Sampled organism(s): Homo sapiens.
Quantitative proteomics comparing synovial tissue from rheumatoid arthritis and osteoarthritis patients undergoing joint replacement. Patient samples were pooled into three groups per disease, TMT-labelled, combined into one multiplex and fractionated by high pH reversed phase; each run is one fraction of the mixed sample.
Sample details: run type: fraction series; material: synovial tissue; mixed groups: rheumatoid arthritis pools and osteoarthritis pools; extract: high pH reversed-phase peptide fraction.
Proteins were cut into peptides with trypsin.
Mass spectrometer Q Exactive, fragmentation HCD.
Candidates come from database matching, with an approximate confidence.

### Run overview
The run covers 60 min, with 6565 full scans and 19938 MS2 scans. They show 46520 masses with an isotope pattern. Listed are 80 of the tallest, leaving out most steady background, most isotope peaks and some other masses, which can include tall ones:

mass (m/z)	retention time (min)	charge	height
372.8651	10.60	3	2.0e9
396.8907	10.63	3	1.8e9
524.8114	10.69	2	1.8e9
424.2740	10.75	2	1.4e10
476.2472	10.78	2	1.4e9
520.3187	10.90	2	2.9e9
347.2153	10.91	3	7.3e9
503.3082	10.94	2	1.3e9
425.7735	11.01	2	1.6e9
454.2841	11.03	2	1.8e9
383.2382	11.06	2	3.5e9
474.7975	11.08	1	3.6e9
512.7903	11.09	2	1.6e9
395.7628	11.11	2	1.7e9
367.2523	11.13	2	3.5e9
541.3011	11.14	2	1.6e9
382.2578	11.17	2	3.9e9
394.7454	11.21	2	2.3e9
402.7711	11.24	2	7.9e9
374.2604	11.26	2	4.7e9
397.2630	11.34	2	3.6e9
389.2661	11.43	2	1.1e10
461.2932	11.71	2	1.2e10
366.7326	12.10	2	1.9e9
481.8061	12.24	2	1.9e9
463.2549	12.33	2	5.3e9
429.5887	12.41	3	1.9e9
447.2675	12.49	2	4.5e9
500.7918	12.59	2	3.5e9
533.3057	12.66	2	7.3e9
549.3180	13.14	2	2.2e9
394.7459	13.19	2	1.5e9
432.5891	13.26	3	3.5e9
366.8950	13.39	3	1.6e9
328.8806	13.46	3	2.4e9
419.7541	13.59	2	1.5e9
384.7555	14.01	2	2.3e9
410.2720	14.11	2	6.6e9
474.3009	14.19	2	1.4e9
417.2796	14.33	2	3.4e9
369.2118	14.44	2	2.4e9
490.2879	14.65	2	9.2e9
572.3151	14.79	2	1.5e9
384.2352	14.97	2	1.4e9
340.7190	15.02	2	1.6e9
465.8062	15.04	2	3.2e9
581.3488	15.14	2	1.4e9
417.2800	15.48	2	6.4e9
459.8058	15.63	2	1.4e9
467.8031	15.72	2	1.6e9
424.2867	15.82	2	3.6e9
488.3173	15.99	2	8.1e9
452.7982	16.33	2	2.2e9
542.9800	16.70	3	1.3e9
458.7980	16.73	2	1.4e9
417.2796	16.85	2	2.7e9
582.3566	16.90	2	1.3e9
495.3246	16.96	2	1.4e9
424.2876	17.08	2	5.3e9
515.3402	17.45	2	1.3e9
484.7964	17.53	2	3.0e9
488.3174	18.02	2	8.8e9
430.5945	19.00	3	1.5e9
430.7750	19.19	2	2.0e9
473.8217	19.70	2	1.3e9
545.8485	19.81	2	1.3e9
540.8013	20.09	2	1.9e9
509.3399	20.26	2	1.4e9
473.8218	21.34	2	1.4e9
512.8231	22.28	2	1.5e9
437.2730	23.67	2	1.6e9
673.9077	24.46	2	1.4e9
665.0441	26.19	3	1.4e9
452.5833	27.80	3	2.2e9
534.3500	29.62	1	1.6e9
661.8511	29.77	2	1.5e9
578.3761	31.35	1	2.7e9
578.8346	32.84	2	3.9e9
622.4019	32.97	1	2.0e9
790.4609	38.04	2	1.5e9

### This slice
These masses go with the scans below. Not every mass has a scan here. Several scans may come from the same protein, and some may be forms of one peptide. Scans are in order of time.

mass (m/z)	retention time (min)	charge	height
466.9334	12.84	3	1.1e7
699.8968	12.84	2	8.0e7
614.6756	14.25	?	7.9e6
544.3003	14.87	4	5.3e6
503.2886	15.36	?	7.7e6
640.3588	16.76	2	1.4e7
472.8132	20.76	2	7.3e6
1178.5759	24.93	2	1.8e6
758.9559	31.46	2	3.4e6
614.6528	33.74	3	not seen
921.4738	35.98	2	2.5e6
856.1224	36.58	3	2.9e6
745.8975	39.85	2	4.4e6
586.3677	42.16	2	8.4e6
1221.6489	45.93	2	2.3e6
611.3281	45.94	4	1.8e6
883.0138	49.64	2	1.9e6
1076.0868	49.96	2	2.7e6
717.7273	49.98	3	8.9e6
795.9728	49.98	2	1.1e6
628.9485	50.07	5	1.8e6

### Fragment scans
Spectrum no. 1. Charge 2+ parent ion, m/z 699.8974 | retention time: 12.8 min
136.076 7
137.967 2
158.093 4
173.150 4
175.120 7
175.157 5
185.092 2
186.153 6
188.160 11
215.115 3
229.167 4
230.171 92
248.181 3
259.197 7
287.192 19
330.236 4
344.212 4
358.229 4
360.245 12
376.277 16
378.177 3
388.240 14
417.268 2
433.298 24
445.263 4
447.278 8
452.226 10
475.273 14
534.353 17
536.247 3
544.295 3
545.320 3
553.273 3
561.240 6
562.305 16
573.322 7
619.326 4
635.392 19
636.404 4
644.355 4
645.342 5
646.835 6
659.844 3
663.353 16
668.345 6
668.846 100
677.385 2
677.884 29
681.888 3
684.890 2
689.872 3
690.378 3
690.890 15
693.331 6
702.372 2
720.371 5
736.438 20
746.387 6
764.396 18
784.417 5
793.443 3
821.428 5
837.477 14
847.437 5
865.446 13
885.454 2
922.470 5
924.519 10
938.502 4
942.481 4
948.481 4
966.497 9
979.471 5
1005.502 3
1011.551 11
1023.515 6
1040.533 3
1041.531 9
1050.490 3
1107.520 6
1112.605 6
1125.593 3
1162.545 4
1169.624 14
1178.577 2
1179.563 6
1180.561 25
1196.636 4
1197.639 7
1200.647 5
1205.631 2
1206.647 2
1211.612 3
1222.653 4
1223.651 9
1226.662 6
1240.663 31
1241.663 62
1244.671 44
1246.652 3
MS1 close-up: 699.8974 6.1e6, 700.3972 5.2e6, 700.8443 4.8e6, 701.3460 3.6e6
Leading candidate: (tmt)-GTSSTTTTGK(tmt)
Assignment confidence: high
Fragment ions:
- 230.171: whole tag
- 433.298: y2
- 736.438: y5
- 635.392: y4
- 287.192: b1
- 764.396: b6
- 562.305: b4
- 663.353: b5
- 376.277: y1
- 690.890: parent-H2O 2+
- 475.273: b3
- 388.240: b2
- 865.446: b7
- 360.245: a2
- 1011.551: y8
- 924.519: y7
- 966.497: b8
- 447.278: a3
- 259.197: a1
- 1112.605: y9
- 746.387: b6-H2O
- 1023.515: b9
- 847.437: b7-H2O
- 645.342: b5-H2O
- 948.481: b8-H2O
- 938.502: a8
- 544.295: b4-H2O
- 1005.502: b9-H2O

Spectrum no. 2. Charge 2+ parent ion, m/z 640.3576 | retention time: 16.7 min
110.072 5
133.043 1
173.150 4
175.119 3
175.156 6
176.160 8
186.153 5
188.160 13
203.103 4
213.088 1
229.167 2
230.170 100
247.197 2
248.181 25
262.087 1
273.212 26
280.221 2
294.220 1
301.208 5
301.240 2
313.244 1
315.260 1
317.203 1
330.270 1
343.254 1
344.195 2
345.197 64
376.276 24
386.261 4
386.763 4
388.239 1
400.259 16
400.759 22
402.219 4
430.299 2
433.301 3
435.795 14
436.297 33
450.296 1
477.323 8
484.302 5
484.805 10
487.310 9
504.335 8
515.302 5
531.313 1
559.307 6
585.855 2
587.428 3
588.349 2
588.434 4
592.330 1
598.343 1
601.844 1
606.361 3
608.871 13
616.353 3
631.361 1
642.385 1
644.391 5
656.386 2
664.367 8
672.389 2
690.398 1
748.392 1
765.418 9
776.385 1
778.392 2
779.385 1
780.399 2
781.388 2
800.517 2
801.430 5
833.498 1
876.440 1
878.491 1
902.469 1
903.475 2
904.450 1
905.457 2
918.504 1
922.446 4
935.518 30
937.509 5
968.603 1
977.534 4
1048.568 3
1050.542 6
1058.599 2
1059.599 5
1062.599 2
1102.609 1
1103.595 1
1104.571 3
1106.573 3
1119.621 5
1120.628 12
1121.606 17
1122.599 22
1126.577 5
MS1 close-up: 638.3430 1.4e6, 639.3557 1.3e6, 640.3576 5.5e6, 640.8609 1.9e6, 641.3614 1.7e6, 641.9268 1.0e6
Leading candidate: (tmt)-N(deam)GITC(cam)QK(tmt)
Assignment confidence: high
Fragment ions:
- 230.170: whole tag
- 345.197: b1
- 935.518: y6
- 376.276: y1
- 765.418: y4
- 487.310: a3
- 504.335: y2
- 664.367: y3
- 515.302: b3
- 402.219: b2
- 616.353: b4
- 598.343: b4-H2O
- 876.440: a6
- 631.361: parent-H2O 2+
- 776.385: b5
- 133.043: immonium C(cam)
- 317.203: a1
- 904.450: b6
- 878.491: y5
- 918.504: y6-NH3
- 748.392: y4-NH3

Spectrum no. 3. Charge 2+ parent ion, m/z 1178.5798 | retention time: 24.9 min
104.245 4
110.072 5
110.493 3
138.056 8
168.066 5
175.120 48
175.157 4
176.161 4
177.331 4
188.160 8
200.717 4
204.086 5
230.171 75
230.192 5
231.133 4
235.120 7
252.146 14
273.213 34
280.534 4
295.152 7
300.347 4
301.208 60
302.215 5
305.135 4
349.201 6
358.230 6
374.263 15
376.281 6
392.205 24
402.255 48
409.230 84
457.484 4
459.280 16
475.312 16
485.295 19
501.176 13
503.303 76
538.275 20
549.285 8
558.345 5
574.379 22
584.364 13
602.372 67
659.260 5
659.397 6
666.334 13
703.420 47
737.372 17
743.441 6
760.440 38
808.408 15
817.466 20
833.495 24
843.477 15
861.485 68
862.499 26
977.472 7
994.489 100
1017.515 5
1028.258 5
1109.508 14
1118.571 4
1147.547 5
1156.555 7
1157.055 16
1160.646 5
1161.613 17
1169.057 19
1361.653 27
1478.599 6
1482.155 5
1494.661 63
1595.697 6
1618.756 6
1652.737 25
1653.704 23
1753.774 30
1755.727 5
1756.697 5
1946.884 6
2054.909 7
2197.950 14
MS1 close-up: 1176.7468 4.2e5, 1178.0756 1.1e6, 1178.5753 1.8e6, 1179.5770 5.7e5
Leading candidate: (tmt)-ATTVTGTPC(cam)QDWAAQEPHR as its M+1 isotope
Assignment confidence: high
Fragment ions:
- 994.489: y8
- 409.230: y3
- 503.303: b3
- 230.171: whole tag
- 861.485: b7
- 602.372: b4
- 1494.661: y12
- 301.208: b1
- 402.255: b2
- 175.120: y1
- 703.420: b5
- 760.440: b6
- 273.213: a1
- 1753.774: y15
- 1361.653: b11
- 1652.737: y14
- 833.495: a7
- 392.205: y3-NH3
- 574.379: a4
- 538.275: y4
- 485.295: b3-H2O
- 1169.057: parent-H2O 2+
- 737.372: y6
- 475.312: a3
- 374.263: a2
- 808.408: y7
- 843.477: b7-H2O
- 1109.508: y9
- 584.364: b4-H2O
- 666.334: y5
- 501.176: int(PC(cam)QD)
- 2054.909: y18
- 235.120: int(PH)
- 977.472: y8-NH3
- 295.152: y2-NH3
- 1946.884: b16
- 1595.697: y13
- 1618.756: b13
- 110.072: immonium H
- 1118.571: b9

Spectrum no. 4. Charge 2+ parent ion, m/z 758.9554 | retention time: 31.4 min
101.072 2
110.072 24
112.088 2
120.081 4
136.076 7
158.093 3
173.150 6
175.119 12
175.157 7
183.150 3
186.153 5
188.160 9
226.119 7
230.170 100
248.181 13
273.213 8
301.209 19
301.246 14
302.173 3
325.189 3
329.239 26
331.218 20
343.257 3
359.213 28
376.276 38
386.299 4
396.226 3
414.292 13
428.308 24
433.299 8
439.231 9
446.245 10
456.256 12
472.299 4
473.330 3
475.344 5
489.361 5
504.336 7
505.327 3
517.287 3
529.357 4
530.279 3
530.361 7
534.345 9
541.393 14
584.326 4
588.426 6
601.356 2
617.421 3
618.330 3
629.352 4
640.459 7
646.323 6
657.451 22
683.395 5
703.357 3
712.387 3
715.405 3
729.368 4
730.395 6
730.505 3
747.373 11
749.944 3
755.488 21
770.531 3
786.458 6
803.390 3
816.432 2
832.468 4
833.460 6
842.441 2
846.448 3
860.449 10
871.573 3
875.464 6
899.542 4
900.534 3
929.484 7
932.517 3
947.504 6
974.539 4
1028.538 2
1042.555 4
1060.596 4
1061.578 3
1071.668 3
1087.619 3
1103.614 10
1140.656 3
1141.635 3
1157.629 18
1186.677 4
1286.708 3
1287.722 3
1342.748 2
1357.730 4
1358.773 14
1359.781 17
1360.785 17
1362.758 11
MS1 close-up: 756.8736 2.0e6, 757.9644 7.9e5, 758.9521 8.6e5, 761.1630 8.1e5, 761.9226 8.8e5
Leading candidate: (tmt)-TDAETLPALK(tmt)
Assignment confidence: high
Fragment ions:
- 230.170: whole tag
- 376.276: y1
- 657.451: y4
- 331.218: b1
- 747.373: b5
- 860.449: b6
- 446.245: b2
- 646.323: b4
- 489.361: y2
- 1186.677: y9
- 729.368: b5-H2O
- 1141.635: b9
- 749.944: parent-H2O 2+
- 770.531: y5
- 871.573: y6
- 1071.668: y8
- 517.287: b3
- 618.330: a4
- 1028.538: b8
- 842.441: b6-H2O
Apparently also in the isolation window: (tmt)-VVIVDPETGK(tmt) [z=2] - b2 428.308, y2 433.299, y3 534.345, b3 541.393, b4 640.459, b5 755.488, y6 875.464, y7 974.539, y8 1087.619

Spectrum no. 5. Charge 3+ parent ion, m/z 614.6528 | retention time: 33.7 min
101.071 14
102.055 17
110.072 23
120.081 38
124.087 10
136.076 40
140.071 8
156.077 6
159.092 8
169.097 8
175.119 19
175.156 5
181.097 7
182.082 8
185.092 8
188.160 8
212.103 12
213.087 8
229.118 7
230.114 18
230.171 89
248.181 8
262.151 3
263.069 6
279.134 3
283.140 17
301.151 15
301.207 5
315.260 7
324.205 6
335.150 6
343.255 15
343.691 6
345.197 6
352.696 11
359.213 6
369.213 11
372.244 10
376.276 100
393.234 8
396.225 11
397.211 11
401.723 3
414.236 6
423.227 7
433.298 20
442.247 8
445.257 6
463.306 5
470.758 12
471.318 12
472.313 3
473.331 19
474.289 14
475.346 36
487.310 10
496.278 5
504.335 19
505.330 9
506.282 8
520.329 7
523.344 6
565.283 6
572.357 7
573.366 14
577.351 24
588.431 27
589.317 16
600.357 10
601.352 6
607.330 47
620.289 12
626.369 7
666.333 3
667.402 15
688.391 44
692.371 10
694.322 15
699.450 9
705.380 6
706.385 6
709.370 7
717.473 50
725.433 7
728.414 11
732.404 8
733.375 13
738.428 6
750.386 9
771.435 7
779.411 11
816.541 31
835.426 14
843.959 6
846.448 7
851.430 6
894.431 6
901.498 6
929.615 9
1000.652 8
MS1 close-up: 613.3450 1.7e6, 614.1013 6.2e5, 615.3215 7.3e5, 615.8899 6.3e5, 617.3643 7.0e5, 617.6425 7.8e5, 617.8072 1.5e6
Leading candidate: (tmt)-IMVDM(ox)LDSDGSGK(tmt)
Assignment confidence: high
Fragment ions:
- 376.276: y1
- 230.171: whole tag
- 688.391: b4
- 577.351: y4
- 433.298: y2
- 343.255: b1
- 835.426: b5
- 474.289: b2
- 573.366: b3
- 779.411: y6
- 692.371: y5
- 315.260: a1
- 520.329: y3
- 894.431: y7

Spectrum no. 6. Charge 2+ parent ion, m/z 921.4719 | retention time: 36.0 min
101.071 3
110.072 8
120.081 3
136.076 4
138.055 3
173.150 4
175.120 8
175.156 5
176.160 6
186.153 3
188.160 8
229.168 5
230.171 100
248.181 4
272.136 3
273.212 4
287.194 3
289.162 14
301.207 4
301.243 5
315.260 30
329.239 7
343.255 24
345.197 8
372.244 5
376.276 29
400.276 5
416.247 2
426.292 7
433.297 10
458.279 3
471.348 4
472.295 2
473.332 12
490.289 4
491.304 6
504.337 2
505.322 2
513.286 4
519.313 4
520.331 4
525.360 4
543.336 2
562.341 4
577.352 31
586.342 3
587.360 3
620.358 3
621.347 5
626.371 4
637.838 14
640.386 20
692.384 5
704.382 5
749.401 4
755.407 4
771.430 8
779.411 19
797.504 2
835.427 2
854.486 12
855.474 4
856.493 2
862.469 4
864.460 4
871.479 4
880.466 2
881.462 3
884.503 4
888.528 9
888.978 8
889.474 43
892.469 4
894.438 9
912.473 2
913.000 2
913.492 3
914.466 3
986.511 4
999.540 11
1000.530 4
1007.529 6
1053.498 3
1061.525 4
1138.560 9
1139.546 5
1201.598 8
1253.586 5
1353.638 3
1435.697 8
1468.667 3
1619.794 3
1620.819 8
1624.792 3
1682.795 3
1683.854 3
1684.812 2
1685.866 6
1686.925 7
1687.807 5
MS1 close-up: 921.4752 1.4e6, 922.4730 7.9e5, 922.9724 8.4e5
Same neutral mass as scan 5, at another charge, but 2 min later. A modification may sit on another residue here, which would move the fragments between the two sites. Shared peaks include scan 5's b5, y1, y2, y3, y4, y5, y6 and y7.
Leading candidate: (tmt)-IM(ox)VDMLDSDGSGK(tmt)
Assignment confidence: high
Fragment ions:
- 230.171: whole tag
- 889.474: parent-CH4SO 2+
- 577.352: y4
- 315.260: a1
- 376.276: y1
- 343.255: b1
- 640.386: b4-CH4SO
- 779.411: y6
- 999.540: b7-CH4SO
- 433.297: y2
- 894.438: y7
- 1138.560: y9
- 1201.598: b9-CH4SO
- 771.430: b5-CH4SO
- 1435.697: y12-CH4SO
- 426.292: b2-CH4SO
- 1007.529: y8
- 692.384: y5
- 1253.586: y10
- 704.382: b4
- 525.360: b3-CH4SO
- 490.289: b2
- 520.331: y3
- 912.473: parent-H2O 2+
- 835.427: b5

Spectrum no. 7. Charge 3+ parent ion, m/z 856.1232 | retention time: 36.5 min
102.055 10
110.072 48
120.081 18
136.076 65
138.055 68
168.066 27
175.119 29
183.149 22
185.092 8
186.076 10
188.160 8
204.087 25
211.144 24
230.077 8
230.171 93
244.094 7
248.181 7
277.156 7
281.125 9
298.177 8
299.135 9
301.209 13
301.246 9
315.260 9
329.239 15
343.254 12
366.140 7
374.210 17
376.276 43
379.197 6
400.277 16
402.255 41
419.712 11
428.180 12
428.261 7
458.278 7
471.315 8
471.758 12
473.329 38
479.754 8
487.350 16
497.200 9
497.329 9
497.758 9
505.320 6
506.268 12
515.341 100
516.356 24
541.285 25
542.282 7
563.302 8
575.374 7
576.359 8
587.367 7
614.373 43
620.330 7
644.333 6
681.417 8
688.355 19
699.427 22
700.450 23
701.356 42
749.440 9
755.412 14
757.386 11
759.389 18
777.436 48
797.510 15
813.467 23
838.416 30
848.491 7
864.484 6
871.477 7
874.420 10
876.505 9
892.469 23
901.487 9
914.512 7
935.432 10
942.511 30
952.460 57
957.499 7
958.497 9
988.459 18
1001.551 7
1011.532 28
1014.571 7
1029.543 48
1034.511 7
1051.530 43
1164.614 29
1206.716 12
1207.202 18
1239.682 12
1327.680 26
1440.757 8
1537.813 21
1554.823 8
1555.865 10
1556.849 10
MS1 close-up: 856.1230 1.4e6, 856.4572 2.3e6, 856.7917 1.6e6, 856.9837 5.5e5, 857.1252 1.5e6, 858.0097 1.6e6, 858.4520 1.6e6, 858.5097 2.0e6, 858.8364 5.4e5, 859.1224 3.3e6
Leading candidate: (tmt)-ATIPSNESPLYLVNHGESGPVR
Assignment confidence: high
Fragment ions:
- 515.341: b3
- 230.171: whole tag
- 136.076: immonium Y
- 952.460: y9
- 110.072: immonium H
- 1029.543: b8
- 1051.530: y10
- 701.356: y7
- 402.255: b2
- 942.511: b7
- 838.416: y8
- 1164.614: y11
- 175.119: y1
- 1011.532: b8-H2O
- 1327.680: y12
- 211.144: int(IP)
- 813.467: b6
- 183.149: int(IP-CO)
- 699.427: b5
- 1537.813: y14
- 374.210: int(PLY)
- 487.350: a3
- 301.209: b1
- 1239.682: b10
- 428.180: int(PSNE)
- 419.712: y8 2+
- 935.432: y9-NH3
- 102.055: immonium E
- 497.329: b3-H2O
- 281.125: int(PSN-H2O)
- 299.135: int(PSN)
- 681.417: b5-H2O
- 1440.757: y13
- 185.092: int(PS)
- 298.177: int(IPS)
- 244.094: int(NE)
- 1034.511: y10-NH3
- 428.261: y4
- 914.512: a7
- 1001.551: a8
- 277.156: int(LY)
- 644.333: y6

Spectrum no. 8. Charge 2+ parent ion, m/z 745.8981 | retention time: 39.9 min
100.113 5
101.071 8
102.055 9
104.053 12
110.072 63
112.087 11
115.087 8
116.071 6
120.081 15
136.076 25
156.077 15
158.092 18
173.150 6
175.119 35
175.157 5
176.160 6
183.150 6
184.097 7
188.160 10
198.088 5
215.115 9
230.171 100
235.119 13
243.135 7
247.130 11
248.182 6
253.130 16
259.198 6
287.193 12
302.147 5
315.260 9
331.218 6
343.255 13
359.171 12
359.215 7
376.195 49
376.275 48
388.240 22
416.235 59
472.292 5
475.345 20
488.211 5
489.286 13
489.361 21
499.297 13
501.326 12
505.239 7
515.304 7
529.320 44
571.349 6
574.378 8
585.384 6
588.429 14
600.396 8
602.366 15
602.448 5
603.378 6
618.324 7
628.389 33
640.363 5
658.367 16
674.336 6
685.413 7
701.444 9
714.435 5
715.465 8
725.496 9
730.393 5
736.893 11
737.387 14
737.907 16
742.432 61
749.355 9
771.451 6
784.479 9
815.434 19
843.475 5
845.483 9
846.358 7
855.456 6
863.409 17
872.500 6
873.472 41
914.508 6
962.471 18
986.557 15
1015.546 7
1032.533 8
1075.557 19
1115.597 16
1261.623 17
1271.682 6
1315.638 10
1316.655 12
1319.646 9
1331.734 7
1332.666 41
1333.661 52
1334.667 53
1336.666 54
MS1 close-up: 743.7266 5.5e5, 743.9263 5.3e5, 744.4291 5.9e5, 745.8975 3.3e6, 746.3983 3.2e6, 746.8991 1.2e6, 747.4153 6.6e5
Leading candidate: (tmt)-GEIVNMLEGSGR
Assignment confidence: high
Fragment ions:
- 230.171: whole tag
- 742.432: b5
- 416.235: b2
- 376.195: y4
- 529.320: b3
- 873.472: b6
- 175.119: y1
- 628.389: b4
- 388.240: a2
- 1075.557: y10
- 962.471: y9
- 158.092: y1-NH3
- 863.409: y8
- 1115.597: b8
- 986.557: b7
- 737.387: parent-NH3 2+
- 287.193: b1
- 104.053: immonium M
- 359.171: y4-NH3
- 501.326: a3
- 112.087: immonium R-NH3
- 736.893: parent-H2O 2+
- 215.115: y2-NH3
- 102.055: immonium E
- 845.483: a6
- 749.355: y7
- 600.396: a4
- 618.324: y6
- 505.239: y5
- 855.456: b6-H2O
- 259.198: a1
- 714.435: a5
- 302.147: y3-NH3
- 488.211: y5-NH3

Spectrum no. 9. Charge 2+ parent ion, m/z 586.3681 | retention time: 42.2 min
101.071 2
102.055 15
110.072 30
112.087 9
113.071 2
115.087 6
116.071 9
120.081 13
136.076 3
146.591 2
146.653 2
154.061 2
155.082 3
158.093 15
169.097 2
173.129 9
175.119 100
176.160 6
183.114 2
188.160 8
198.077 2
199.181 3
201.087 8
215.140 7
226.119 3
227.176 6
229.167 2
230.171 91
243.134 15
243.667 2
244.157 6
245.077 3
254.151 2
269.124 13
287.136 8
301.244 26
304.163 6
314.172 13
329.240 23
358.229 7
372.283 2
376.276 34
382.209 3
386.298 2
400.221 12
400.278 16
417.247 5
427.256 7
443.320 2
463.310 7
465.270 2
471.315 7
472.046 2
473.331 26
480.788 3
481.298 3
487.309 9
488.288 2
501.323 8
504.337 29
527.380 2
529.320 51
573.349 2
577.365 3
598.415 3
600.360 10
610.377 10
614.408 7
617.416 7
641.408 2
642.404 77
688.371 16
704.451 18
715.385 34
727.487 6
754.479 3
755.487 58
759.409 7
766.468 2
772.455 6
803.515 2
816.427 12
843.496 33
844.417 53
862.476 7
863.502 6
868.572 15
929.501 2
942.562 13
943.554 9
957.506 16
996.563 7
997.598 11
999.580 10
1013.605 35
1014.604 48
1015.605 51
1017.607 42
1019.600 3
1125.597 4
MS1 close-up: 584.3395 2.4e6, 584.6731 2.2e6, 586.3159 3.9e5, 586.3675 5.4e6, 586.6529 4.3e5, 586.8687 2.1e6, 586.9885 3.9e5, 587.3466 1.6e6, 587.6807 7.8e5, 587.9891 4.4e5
Leading candidate: (tmt)-VAELLLER
Assignment confidence: high
Fragment ions:
- 175.119: y1
- 230.171: whole tag
- 642.404: b4
- 755.487: b5
- 529.320: b3
- 843.496: y7
- 301.244: a1
- 329.240: b1
- 400.278: b2
- 102.055: immonium E
- 868.572: b6
- 158.093: y1-NH3
- 314.172: int(AEL)
- 400.221: y3-NH3
- 112.087: immonium R-NH3
- 287.136: y2-NH3
- 501.323: a3
- 614.408: a4
- 427.256: int(AELL)
- 304.163: y2
- 772.455: y6
- 417.247: y3
- 577.365: parent-H2O 2+
- 372.283: a2

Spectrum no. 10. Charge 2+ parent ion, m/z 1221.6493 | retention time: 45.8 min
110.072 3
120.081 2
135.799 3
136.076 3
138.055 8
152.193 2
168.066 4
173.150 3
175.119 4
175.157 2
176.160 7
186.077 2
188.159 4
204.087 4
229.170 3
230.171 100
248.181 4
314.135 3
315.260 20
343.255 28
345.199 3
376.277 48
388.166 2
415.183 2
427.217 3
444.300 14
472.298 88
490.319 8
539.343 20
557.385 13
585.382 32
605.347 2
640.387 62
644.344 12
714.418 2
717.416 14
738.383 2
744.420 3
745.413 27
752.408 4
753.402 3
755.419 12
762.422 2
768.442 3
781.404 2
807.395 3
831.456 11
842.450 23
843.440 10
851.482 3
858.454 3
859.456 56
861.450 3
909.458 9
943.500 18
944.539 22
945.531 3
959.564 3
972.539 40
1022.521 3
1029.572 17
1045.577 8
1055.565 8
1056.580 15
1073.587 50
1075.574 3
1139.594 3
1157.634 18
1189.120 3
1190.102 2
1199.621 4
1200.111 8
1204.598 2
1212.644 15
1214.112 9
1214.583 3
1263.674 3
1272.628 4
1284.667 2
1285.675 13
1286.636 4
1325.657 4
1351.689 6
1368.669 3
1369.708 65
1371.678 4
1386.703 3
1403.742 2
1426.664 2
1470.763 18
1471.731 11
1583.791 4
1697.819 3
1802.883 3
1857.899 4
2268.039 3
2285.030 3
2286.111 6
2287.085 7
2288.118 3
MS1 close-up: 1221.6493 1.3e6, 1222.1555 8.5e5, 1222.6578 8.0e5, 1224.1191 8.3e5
Leading candidate: (tmt)-LEIC(cam)NLTPDTLTSDTYK(tmt)
Assignment confidence: high
Fragment ions:
- 230.171: whole tag
- 472.298: b2
- 1369.708: y10
- 640.387: y3
- 859.456: b5
- 1073.587: b7
- 376.277: y1
- 972.539: b6
- 585.382: b3
- 343.255: b1
- 745.413: b4
- 842.450: y5
- 315.260: a1
- 539.343: y2
- 943.500: y6
- 1157.634: y8
- 1470.763: y11
- 1212.644: parent-H2O 2+
- 1056.580: y7
- 444.300: a2
- 717.416: a4
- 1285.675: b9
- 557.385: a3
- 755.419: y4
- 831.456: a5
- 1055.565: b7-H2O
- 1351.689: y10-H2O
- 1857.899: y14
- 136.076: immonium Y
- 1802.883: b14
- 1386.703: b10
- 314.135: int(TPD)
- 427.217: int(LTPD)
- 738.383: y4-NH3
- 415.183: int(TPDT)
- 388.166: int(IC(cam)N)

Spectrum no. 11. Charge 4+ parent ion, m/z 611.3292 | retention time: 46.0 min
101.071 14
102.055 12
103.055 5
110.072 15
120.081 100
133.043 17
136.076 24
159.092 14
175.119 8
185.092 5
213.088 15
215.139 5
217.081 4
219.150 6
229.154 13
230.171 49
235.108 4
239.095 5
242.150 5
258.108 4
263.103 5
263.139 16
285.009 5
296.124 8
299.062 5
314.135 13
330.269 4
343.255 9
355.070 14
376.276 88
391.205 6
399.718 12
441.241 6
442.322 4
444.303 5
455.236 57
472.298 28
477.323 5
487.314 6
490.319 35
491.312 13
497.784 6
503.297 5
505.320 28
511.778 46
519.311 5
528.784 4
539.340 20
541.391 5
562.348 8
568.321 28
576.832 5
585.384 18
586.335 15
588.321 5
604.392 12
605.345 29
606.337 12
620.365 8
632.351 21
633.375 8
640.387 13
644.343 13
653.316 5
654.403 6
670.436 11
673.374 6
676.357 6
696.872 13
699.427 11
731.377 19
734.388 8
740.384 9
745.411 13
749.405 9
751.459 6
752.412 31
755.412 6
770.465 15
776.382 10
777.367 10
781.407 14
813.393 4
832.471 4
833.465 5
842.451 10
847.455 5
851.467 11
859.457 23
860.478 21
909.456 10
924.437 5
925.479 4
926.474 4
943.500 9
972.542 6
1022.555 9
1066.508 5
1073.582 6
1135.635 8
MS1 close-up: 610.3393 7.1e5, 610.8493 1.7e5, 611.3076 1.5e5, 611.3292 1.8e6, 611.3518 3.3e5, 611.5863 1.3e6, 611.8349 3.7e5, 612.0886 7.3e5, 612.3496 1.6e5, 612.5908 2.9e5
Same neutral mass as scan 10, at another charge and at about the same time. The peaks in common include that scan's b6, b7, y1, y2, y3, y4, y5 and y6.
Leading candidate: (tmt)-LEIC(cam)NLTPDTLTSDTYK(tmt)
Assignment confidence: high
Fragment ions:
- 376.276: y1
- 230.171: whole tag
- 472.298: b2
- 136.076: immonium Y
- 859.457: b5
- 539.340: y2
- 585.384: b3
- 133.043: immonium C(cam)
- 745.411: b4
- 314.135: int(TPD)
- 640.387: y3
- 102.055: immonium E
- 842.451: y5
- 343.255: b1
- 943.500: y6
- 296.124: int(TPD-H2O)
- 676.357: y10-H2O 2+
- 972.542: b6
- 755.412: y4
- 1073.582: b7
- 444.303: a2
- 926.474: y6-NH3
- 925.479: y6-H2O
Apparently also in the isolation window: (tmt)-LEGDHQLLQESLVFDNK(tmt) [z=4] - y2 490.319, y3 605.345, b4 644.343, y4 752.412, b5 781.407, b7 1022.555, b8 1135.635

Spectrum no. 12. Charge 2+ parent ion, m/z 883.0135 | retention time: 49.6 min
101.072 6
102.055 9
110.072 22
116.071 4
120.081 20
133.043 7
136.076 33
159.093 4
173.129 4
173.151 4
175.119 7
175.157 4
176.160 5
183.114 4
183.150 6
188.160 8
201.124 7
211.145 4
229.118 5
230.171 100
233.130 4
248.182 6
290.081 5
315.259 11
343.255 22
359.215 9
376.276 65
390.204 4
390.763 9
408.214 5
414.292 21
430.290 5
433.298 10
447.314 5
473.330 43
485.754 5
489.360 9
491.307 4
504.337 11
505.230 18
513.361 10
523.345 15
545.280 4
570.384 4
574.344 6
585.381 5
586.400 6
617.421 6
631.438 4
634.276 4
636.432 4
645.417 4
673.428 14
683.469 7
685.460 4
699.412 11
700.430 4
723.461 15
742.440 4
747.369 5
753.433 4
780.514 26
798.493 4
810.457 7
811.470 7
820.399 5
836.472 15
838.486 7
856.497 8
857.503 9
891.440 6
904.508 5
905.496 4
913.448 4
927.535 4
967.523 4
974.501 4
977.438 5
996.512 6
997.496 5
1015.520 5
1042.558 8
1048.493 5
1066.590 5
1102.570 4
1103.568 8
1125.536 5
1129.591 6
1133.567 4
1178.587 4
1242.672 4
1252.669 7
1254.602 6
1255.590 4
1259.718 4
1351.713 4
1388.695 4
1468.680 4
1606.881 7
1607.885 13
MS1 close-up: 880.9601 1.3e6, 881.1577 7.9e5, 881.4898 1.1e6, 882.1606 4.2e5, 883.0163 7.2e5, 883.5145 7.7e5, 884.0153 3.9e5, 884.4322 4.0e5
Leading candidate: (tmt)-LAVGEVEDSIFK(tmt)
Assignment confidence: high
Fragment ions:
- 230.171: whole tag
- 376.276: y1
- 343.255: b1
- 414.292: b2
- 120.081: immonium F
- 523.345: y2
- 723.461: y4
- 315.259: a1
- 699.412: b5
- 513.361: b3
- 102.055: immonium E
- 1042.558: b8
- 838.486: y5
- 1252.669: y9
- 1129.591: b9
- 1066.590: y7
- 570.384: b4
- 1351.713: y10
- 636.432: y3
- 927.535: b7
- 1242.672: b10
- 798.493: b6
- 967.523: y6

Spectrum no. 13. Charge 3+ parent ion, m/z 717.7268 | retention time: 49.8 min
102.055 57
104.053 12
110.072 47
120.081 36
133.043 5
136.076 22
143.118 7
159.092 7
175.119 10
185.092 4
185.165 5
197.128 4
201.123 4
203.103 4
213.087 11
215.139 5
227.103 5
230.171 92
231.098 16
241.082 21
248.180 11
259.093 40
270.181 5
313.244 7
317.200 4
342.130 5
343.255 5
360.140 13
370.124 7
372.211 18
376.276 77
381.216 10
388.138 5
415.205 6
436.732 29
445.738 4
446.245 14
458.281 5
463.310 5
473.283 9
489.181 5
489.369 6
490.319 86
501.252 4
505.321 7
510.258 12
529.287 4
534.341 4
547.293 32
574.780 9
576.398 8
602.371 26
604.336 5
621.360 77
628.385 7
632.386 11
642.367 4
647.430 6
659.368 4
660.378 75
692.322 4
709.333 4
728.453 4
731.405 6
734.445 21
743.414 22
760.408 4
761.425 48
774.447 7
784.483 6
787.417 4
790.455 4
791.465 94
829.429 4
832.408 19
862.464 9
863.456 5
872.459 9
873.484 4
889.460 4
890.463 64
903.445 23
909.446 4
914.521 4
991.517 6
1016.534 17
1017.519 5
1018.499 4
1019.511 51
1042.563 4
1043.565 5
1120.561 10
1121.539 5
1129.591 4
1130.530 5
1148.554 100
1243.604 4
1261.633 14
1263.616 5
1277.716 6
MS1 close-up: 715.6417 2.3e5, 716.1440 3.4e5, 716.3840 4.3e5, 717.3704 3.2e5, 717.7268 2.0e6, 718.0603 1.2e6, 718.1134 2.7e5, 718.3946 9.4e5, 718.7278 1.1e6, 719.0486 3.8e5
Leading candidate: (tmt)-SETITEEELVGLMNK(tmt)
Assignment confidence: high
Fragment ions:
- 1148.554: b8
- 791.465: y5
- 230.171: whole tag
- 490.319: y2
- 376.276: y1
- 621.360: y3
- 660.378: b4
- 890.463: b6
- 102.055: immonium E
- 1019.511: b7
- 761.425: b5
- 259.093: int(EE)
- 547.293: b3
- 743.414: b5-H2O
- 241.082: int(EE-H2O)
- 734.445: y4
- 231.098: int(ET)
- 1261.633: b9
- 446.245: b2
- 360.140: int(TEE)
- 104.053: immonium M
- 213.087: int(ET-H2O)
- 632.386: a4
- 1120.561: a8
- 872.459: b6-H2O
- 370.124: int(EEE-H2O)
- 991.517: a7
- 342.130: int(TEE-H2O)
- 489.181: int(TEEE)
- 270.181: int(LVG)
- 388.138: int(EEE)
- 604.336: y3-NH3
- 215.139: int(TI)
- 197.128: int(TI-H2O)
- 203.103: int(ET-CO)
- 642.367: b4-H2O
- 529.287: b3-H2O
- 317.200: b1

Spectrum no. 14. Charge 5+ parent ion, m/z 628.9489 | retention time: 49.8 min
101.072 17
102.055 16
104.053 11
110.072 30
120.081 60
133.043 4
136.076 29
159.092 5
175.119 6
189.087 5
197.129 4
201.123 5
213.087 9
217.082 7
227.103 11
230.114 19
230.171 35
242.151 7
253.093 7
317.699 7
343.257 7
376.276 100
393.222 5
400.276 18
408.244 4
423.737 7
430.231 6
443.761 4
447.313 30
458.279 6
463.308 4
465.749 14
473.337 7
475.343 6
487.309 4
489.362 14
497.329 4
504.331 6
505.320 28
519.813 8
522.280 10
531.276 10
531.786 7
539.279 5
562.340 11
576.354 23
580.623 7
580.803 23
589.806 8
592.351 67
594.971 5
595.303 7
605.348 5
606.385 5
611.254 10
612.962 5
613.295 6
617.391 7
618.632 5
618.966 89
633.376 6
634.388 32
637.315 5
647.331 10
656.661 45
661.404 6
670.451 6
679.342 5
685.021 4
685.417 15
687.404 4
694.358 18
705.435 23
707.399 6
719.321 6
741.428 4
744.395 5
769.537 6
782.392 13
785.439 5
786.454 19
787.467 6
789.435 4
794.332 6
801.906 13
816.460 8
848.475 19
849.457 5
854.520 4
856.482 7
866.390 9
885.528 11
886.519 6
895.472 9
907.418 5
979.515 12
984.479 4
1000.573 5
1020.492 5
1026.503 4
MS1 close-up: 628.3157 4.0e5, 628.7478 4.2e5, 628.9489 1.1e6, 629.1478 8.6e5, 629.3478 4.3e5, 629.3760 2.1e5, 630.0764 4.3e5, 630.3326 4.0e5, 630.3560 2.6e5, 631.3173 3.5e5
Leading candidate: (tmt)-AVPHPDSQPDTIDHDLLLLQLSEK(tmt) as its M+1 isotope
Assignment confidence: high
Fragment ions:
- 376.276: y1
- 618.966: b15 3+
- 592.351: y3
- 656.661: b16 3+
- 230.171: whole tag
- 634.388: b4
- 110.072: immonium H
- 505.320: y2
- 705.435: y4
- 694.358: b17 3+
- 400.276: b2
- 101.072: immonium Q
- 102.055: immonium E
- 801.906: b13 2+
- 522.280: b8-H2O 2+
- 531.276: b8 2+
- 213.087: int(PD)
- 816.460: y5-NH3
- 423.737: b6 2+
- 242.151: int(LQ)
- 317.699: b4 2+
- 217.082: int(DT)
- 253.093: int(DH)
- 580.623: b14 3+
- 189.087: int(DT-CO)
- 744.395: b12 2+
- 201.123: int(LS)
- 637.315: b10 2+
- 408.244: y5-H2O 2+
- 984.479: b16 2+
- 497.329: b3
- 197.129: int(VP)
- 487.309: y2-H2O

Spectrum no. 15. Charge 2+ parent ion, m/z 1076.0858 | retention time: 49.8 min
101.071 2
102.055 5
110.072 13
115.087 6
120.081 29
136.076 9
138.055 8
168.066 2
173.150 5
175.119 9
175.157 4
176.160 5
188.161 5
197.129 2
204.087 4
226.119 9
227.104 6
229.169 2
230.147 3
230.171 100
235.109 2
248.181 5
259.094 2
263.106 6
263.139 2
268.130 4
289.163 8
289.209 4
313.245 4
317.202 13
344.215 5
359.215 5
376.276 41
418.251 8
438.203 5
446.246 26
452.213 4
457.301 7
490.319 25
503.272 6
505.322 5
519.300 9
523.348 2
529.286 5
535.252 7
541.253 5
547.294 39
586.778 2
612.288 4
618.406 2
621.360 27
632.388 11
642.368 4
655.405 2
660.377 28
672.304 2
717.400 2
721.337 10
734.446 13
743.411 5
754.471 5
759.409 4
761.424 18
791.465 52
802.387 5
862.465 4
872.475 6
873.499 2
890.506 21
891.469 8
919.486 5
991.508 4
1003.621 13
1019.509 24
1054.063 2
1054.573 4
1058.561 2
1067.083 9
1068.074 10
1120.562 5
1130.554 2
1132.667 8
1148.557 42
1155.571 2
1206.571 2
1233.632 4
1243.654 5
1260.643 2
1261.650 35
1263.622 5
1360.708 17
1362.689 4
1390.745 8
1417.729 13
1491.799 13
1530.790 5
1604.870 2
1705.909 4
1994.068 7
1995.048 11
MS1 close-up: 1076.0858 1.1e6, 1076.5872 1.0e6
The same neutral mass as scan 13, at another charge and at about the same time. The peaks in common include scan 13's b7, b8, b9, y1, y2, y3, y4 and y5.
Leading candidate: (tmt)-SETITEEELVGLMNK(tmt)
Assignment confidence: high
Fragment ions:
- 230.171: whole tag
- 791.465: y5
- 1148.557: b8
- 376.276: y1
- 547.294: b3
- 1261.650: b9
- 660.377: b4
- 621.360: y3
- 446.246: b2
- 490.319: y2
- 1019.509: b7
- 761.424: b5
- 1360.708: b10
- 1491.799: y11
- 317.202: b1
- 1417.729: b11
- 1003.621: y7
- 734.446: y4
- 1067.083: parent-H2O 2+
- 519.300: a3
- 418.251: a2
- 1132.667: y8
- 1390.745: y10
- 102.055: immonium E
- 1120.562: a8
- 529.286: b3-H2O
- 743.411: b5-H2O
- 642.368: b4-H2O
- 289.209: a1
- 1705.909: y13
- 259.094: int(EE)
- 1130.554: b8-H2O
- 1604.870: y12
- 873.499: y6-NH3

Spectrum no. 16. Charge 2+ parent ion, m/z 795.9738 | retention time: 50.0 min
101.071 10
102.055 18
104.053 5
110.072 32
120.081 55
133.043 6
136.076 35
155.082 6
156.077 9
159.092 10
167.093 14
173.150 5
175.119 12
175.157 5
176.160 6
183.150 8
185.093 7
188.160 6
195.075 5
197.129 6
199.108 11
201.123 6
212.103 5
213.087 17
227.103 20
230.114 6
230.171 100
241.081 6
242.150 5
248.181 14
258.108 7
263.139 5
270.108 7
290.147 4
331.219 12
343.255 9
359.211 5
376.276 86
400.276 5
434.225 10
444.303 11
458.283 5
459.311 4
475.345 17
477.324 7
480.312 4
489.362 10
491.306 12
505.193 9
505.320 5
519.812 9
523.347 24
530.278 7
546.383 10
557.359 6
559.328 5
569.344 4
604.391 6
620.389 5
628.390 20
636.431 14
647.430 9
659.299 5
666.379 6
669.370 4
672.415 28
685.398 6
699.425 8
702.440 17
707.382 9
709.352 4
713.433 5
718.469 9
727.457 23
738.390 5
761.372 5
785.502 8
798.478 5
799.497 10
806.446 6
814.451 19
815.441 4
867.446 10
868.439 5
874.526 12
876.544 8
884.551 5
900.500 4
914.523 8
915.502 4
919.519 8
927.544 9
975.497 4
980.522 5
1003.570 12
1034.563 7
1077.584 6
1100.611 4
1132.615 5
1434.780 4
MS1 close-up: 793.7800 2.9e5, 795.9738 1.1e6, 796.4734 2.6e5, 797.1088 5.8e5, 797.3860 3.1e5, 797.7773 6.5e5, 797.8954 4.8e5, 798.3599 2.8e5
Leading candidate: (tmt)-TLIDLVTDDK(tmt)
Assignment confidence: high
Fragment ions:
- 230.171: whole tag
- 376.276: y1
- 672.415: b4
- 491.306: y2
- 331.219: b1
- 444.303: b2
- 707.382: y4
- 919.519: y6
- 785.502: b5
- 1034.563: y7
- 806.446: y5
- 884.551: b6

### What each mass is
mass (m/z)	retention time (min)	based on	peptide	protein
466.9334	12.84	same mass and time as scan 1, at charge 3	(tmt)-GTSSTTTTGK(tmt)	PLG
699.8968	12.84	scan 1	(tmt)-GTSSTTTTGK(tmt)	PLG
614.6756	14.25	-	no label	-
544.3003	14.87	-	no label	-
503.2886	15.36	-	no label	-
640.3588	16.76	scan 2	(tmt)-N(deam)GITC(cam)QK(tmt)	PLG
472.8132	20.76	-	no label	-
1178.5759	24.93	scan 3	(tmt)-ATTVTGTPC(cam)QDWAAQEPHR as its M+1 isotope	PLG
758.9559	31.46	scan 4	(tmt)-TDAETLPALK(tmt)	PAPSS1
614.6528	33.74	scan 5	(tmt)-IMVDM(ox)LDSDGSGK(tmt)	CAPN2
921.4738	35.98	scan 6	(tmt)-IM(ox)VDMLDSDGSGK(tmt)	CAPN2
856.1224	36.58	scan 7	(tmt)-ATIPSNESPLYLVNHGESGPVR	SEC24D
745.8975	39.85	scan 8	(tmt)-GEIVNMLEGSGR	ANK1
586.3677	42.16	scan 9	(tmt)-VAELLLER	ANK1 (or a close relative)
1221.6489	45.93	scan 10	(tmt)-LEIC(cam)NLTPDTLTSDTYK(tmt)	CAPN2
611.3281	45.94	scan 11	(tmt)-LEIC(cam)NLTPDTLTSDTYK(tmt)	CAPN2
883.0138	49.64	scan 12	(tmt)-LAVGEVEDSIFK(tmt)	XRN2
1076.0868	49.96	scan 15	(tmt)-SETITEEELVGLMNK(tmt)	CBR1
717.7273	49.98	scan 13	(tmt)-SETITEEELVGLMNK(tmt)	CBR1
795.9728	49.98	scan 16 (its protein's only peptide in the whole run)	(tmt)-TLIDLVTDDK(tmt)	ZEB2 (rests on one peptide)
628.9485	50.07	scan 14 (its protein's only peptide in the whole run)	(tmt)-AVPHPDSQPDTIDHDLLLLQLSEK(tmt) as its M+1 isotope	CFD (rests on one peptide)

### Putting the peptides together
- Scans 1, 2 and 3: 3 peptides of Plasminogen (PLG, P00747). These scans cover residues 120-126, 387-396 and 494-512 of its 810 residues.
- Scans 5, 6, 10 and 11: 2 peptides of Calpain-2 catalytic subunit (CAPN2, P17655). These scans cover residues 338-354 and 579-591 of its 700 residues.
- Scans 8 and 9: 2 peptides of Ankyrin-1 (ANK1, P16157). These scans cover residues 551-558 and 1477-1488 of its 1881 residues. 1 of the peptides could also come from a close relative.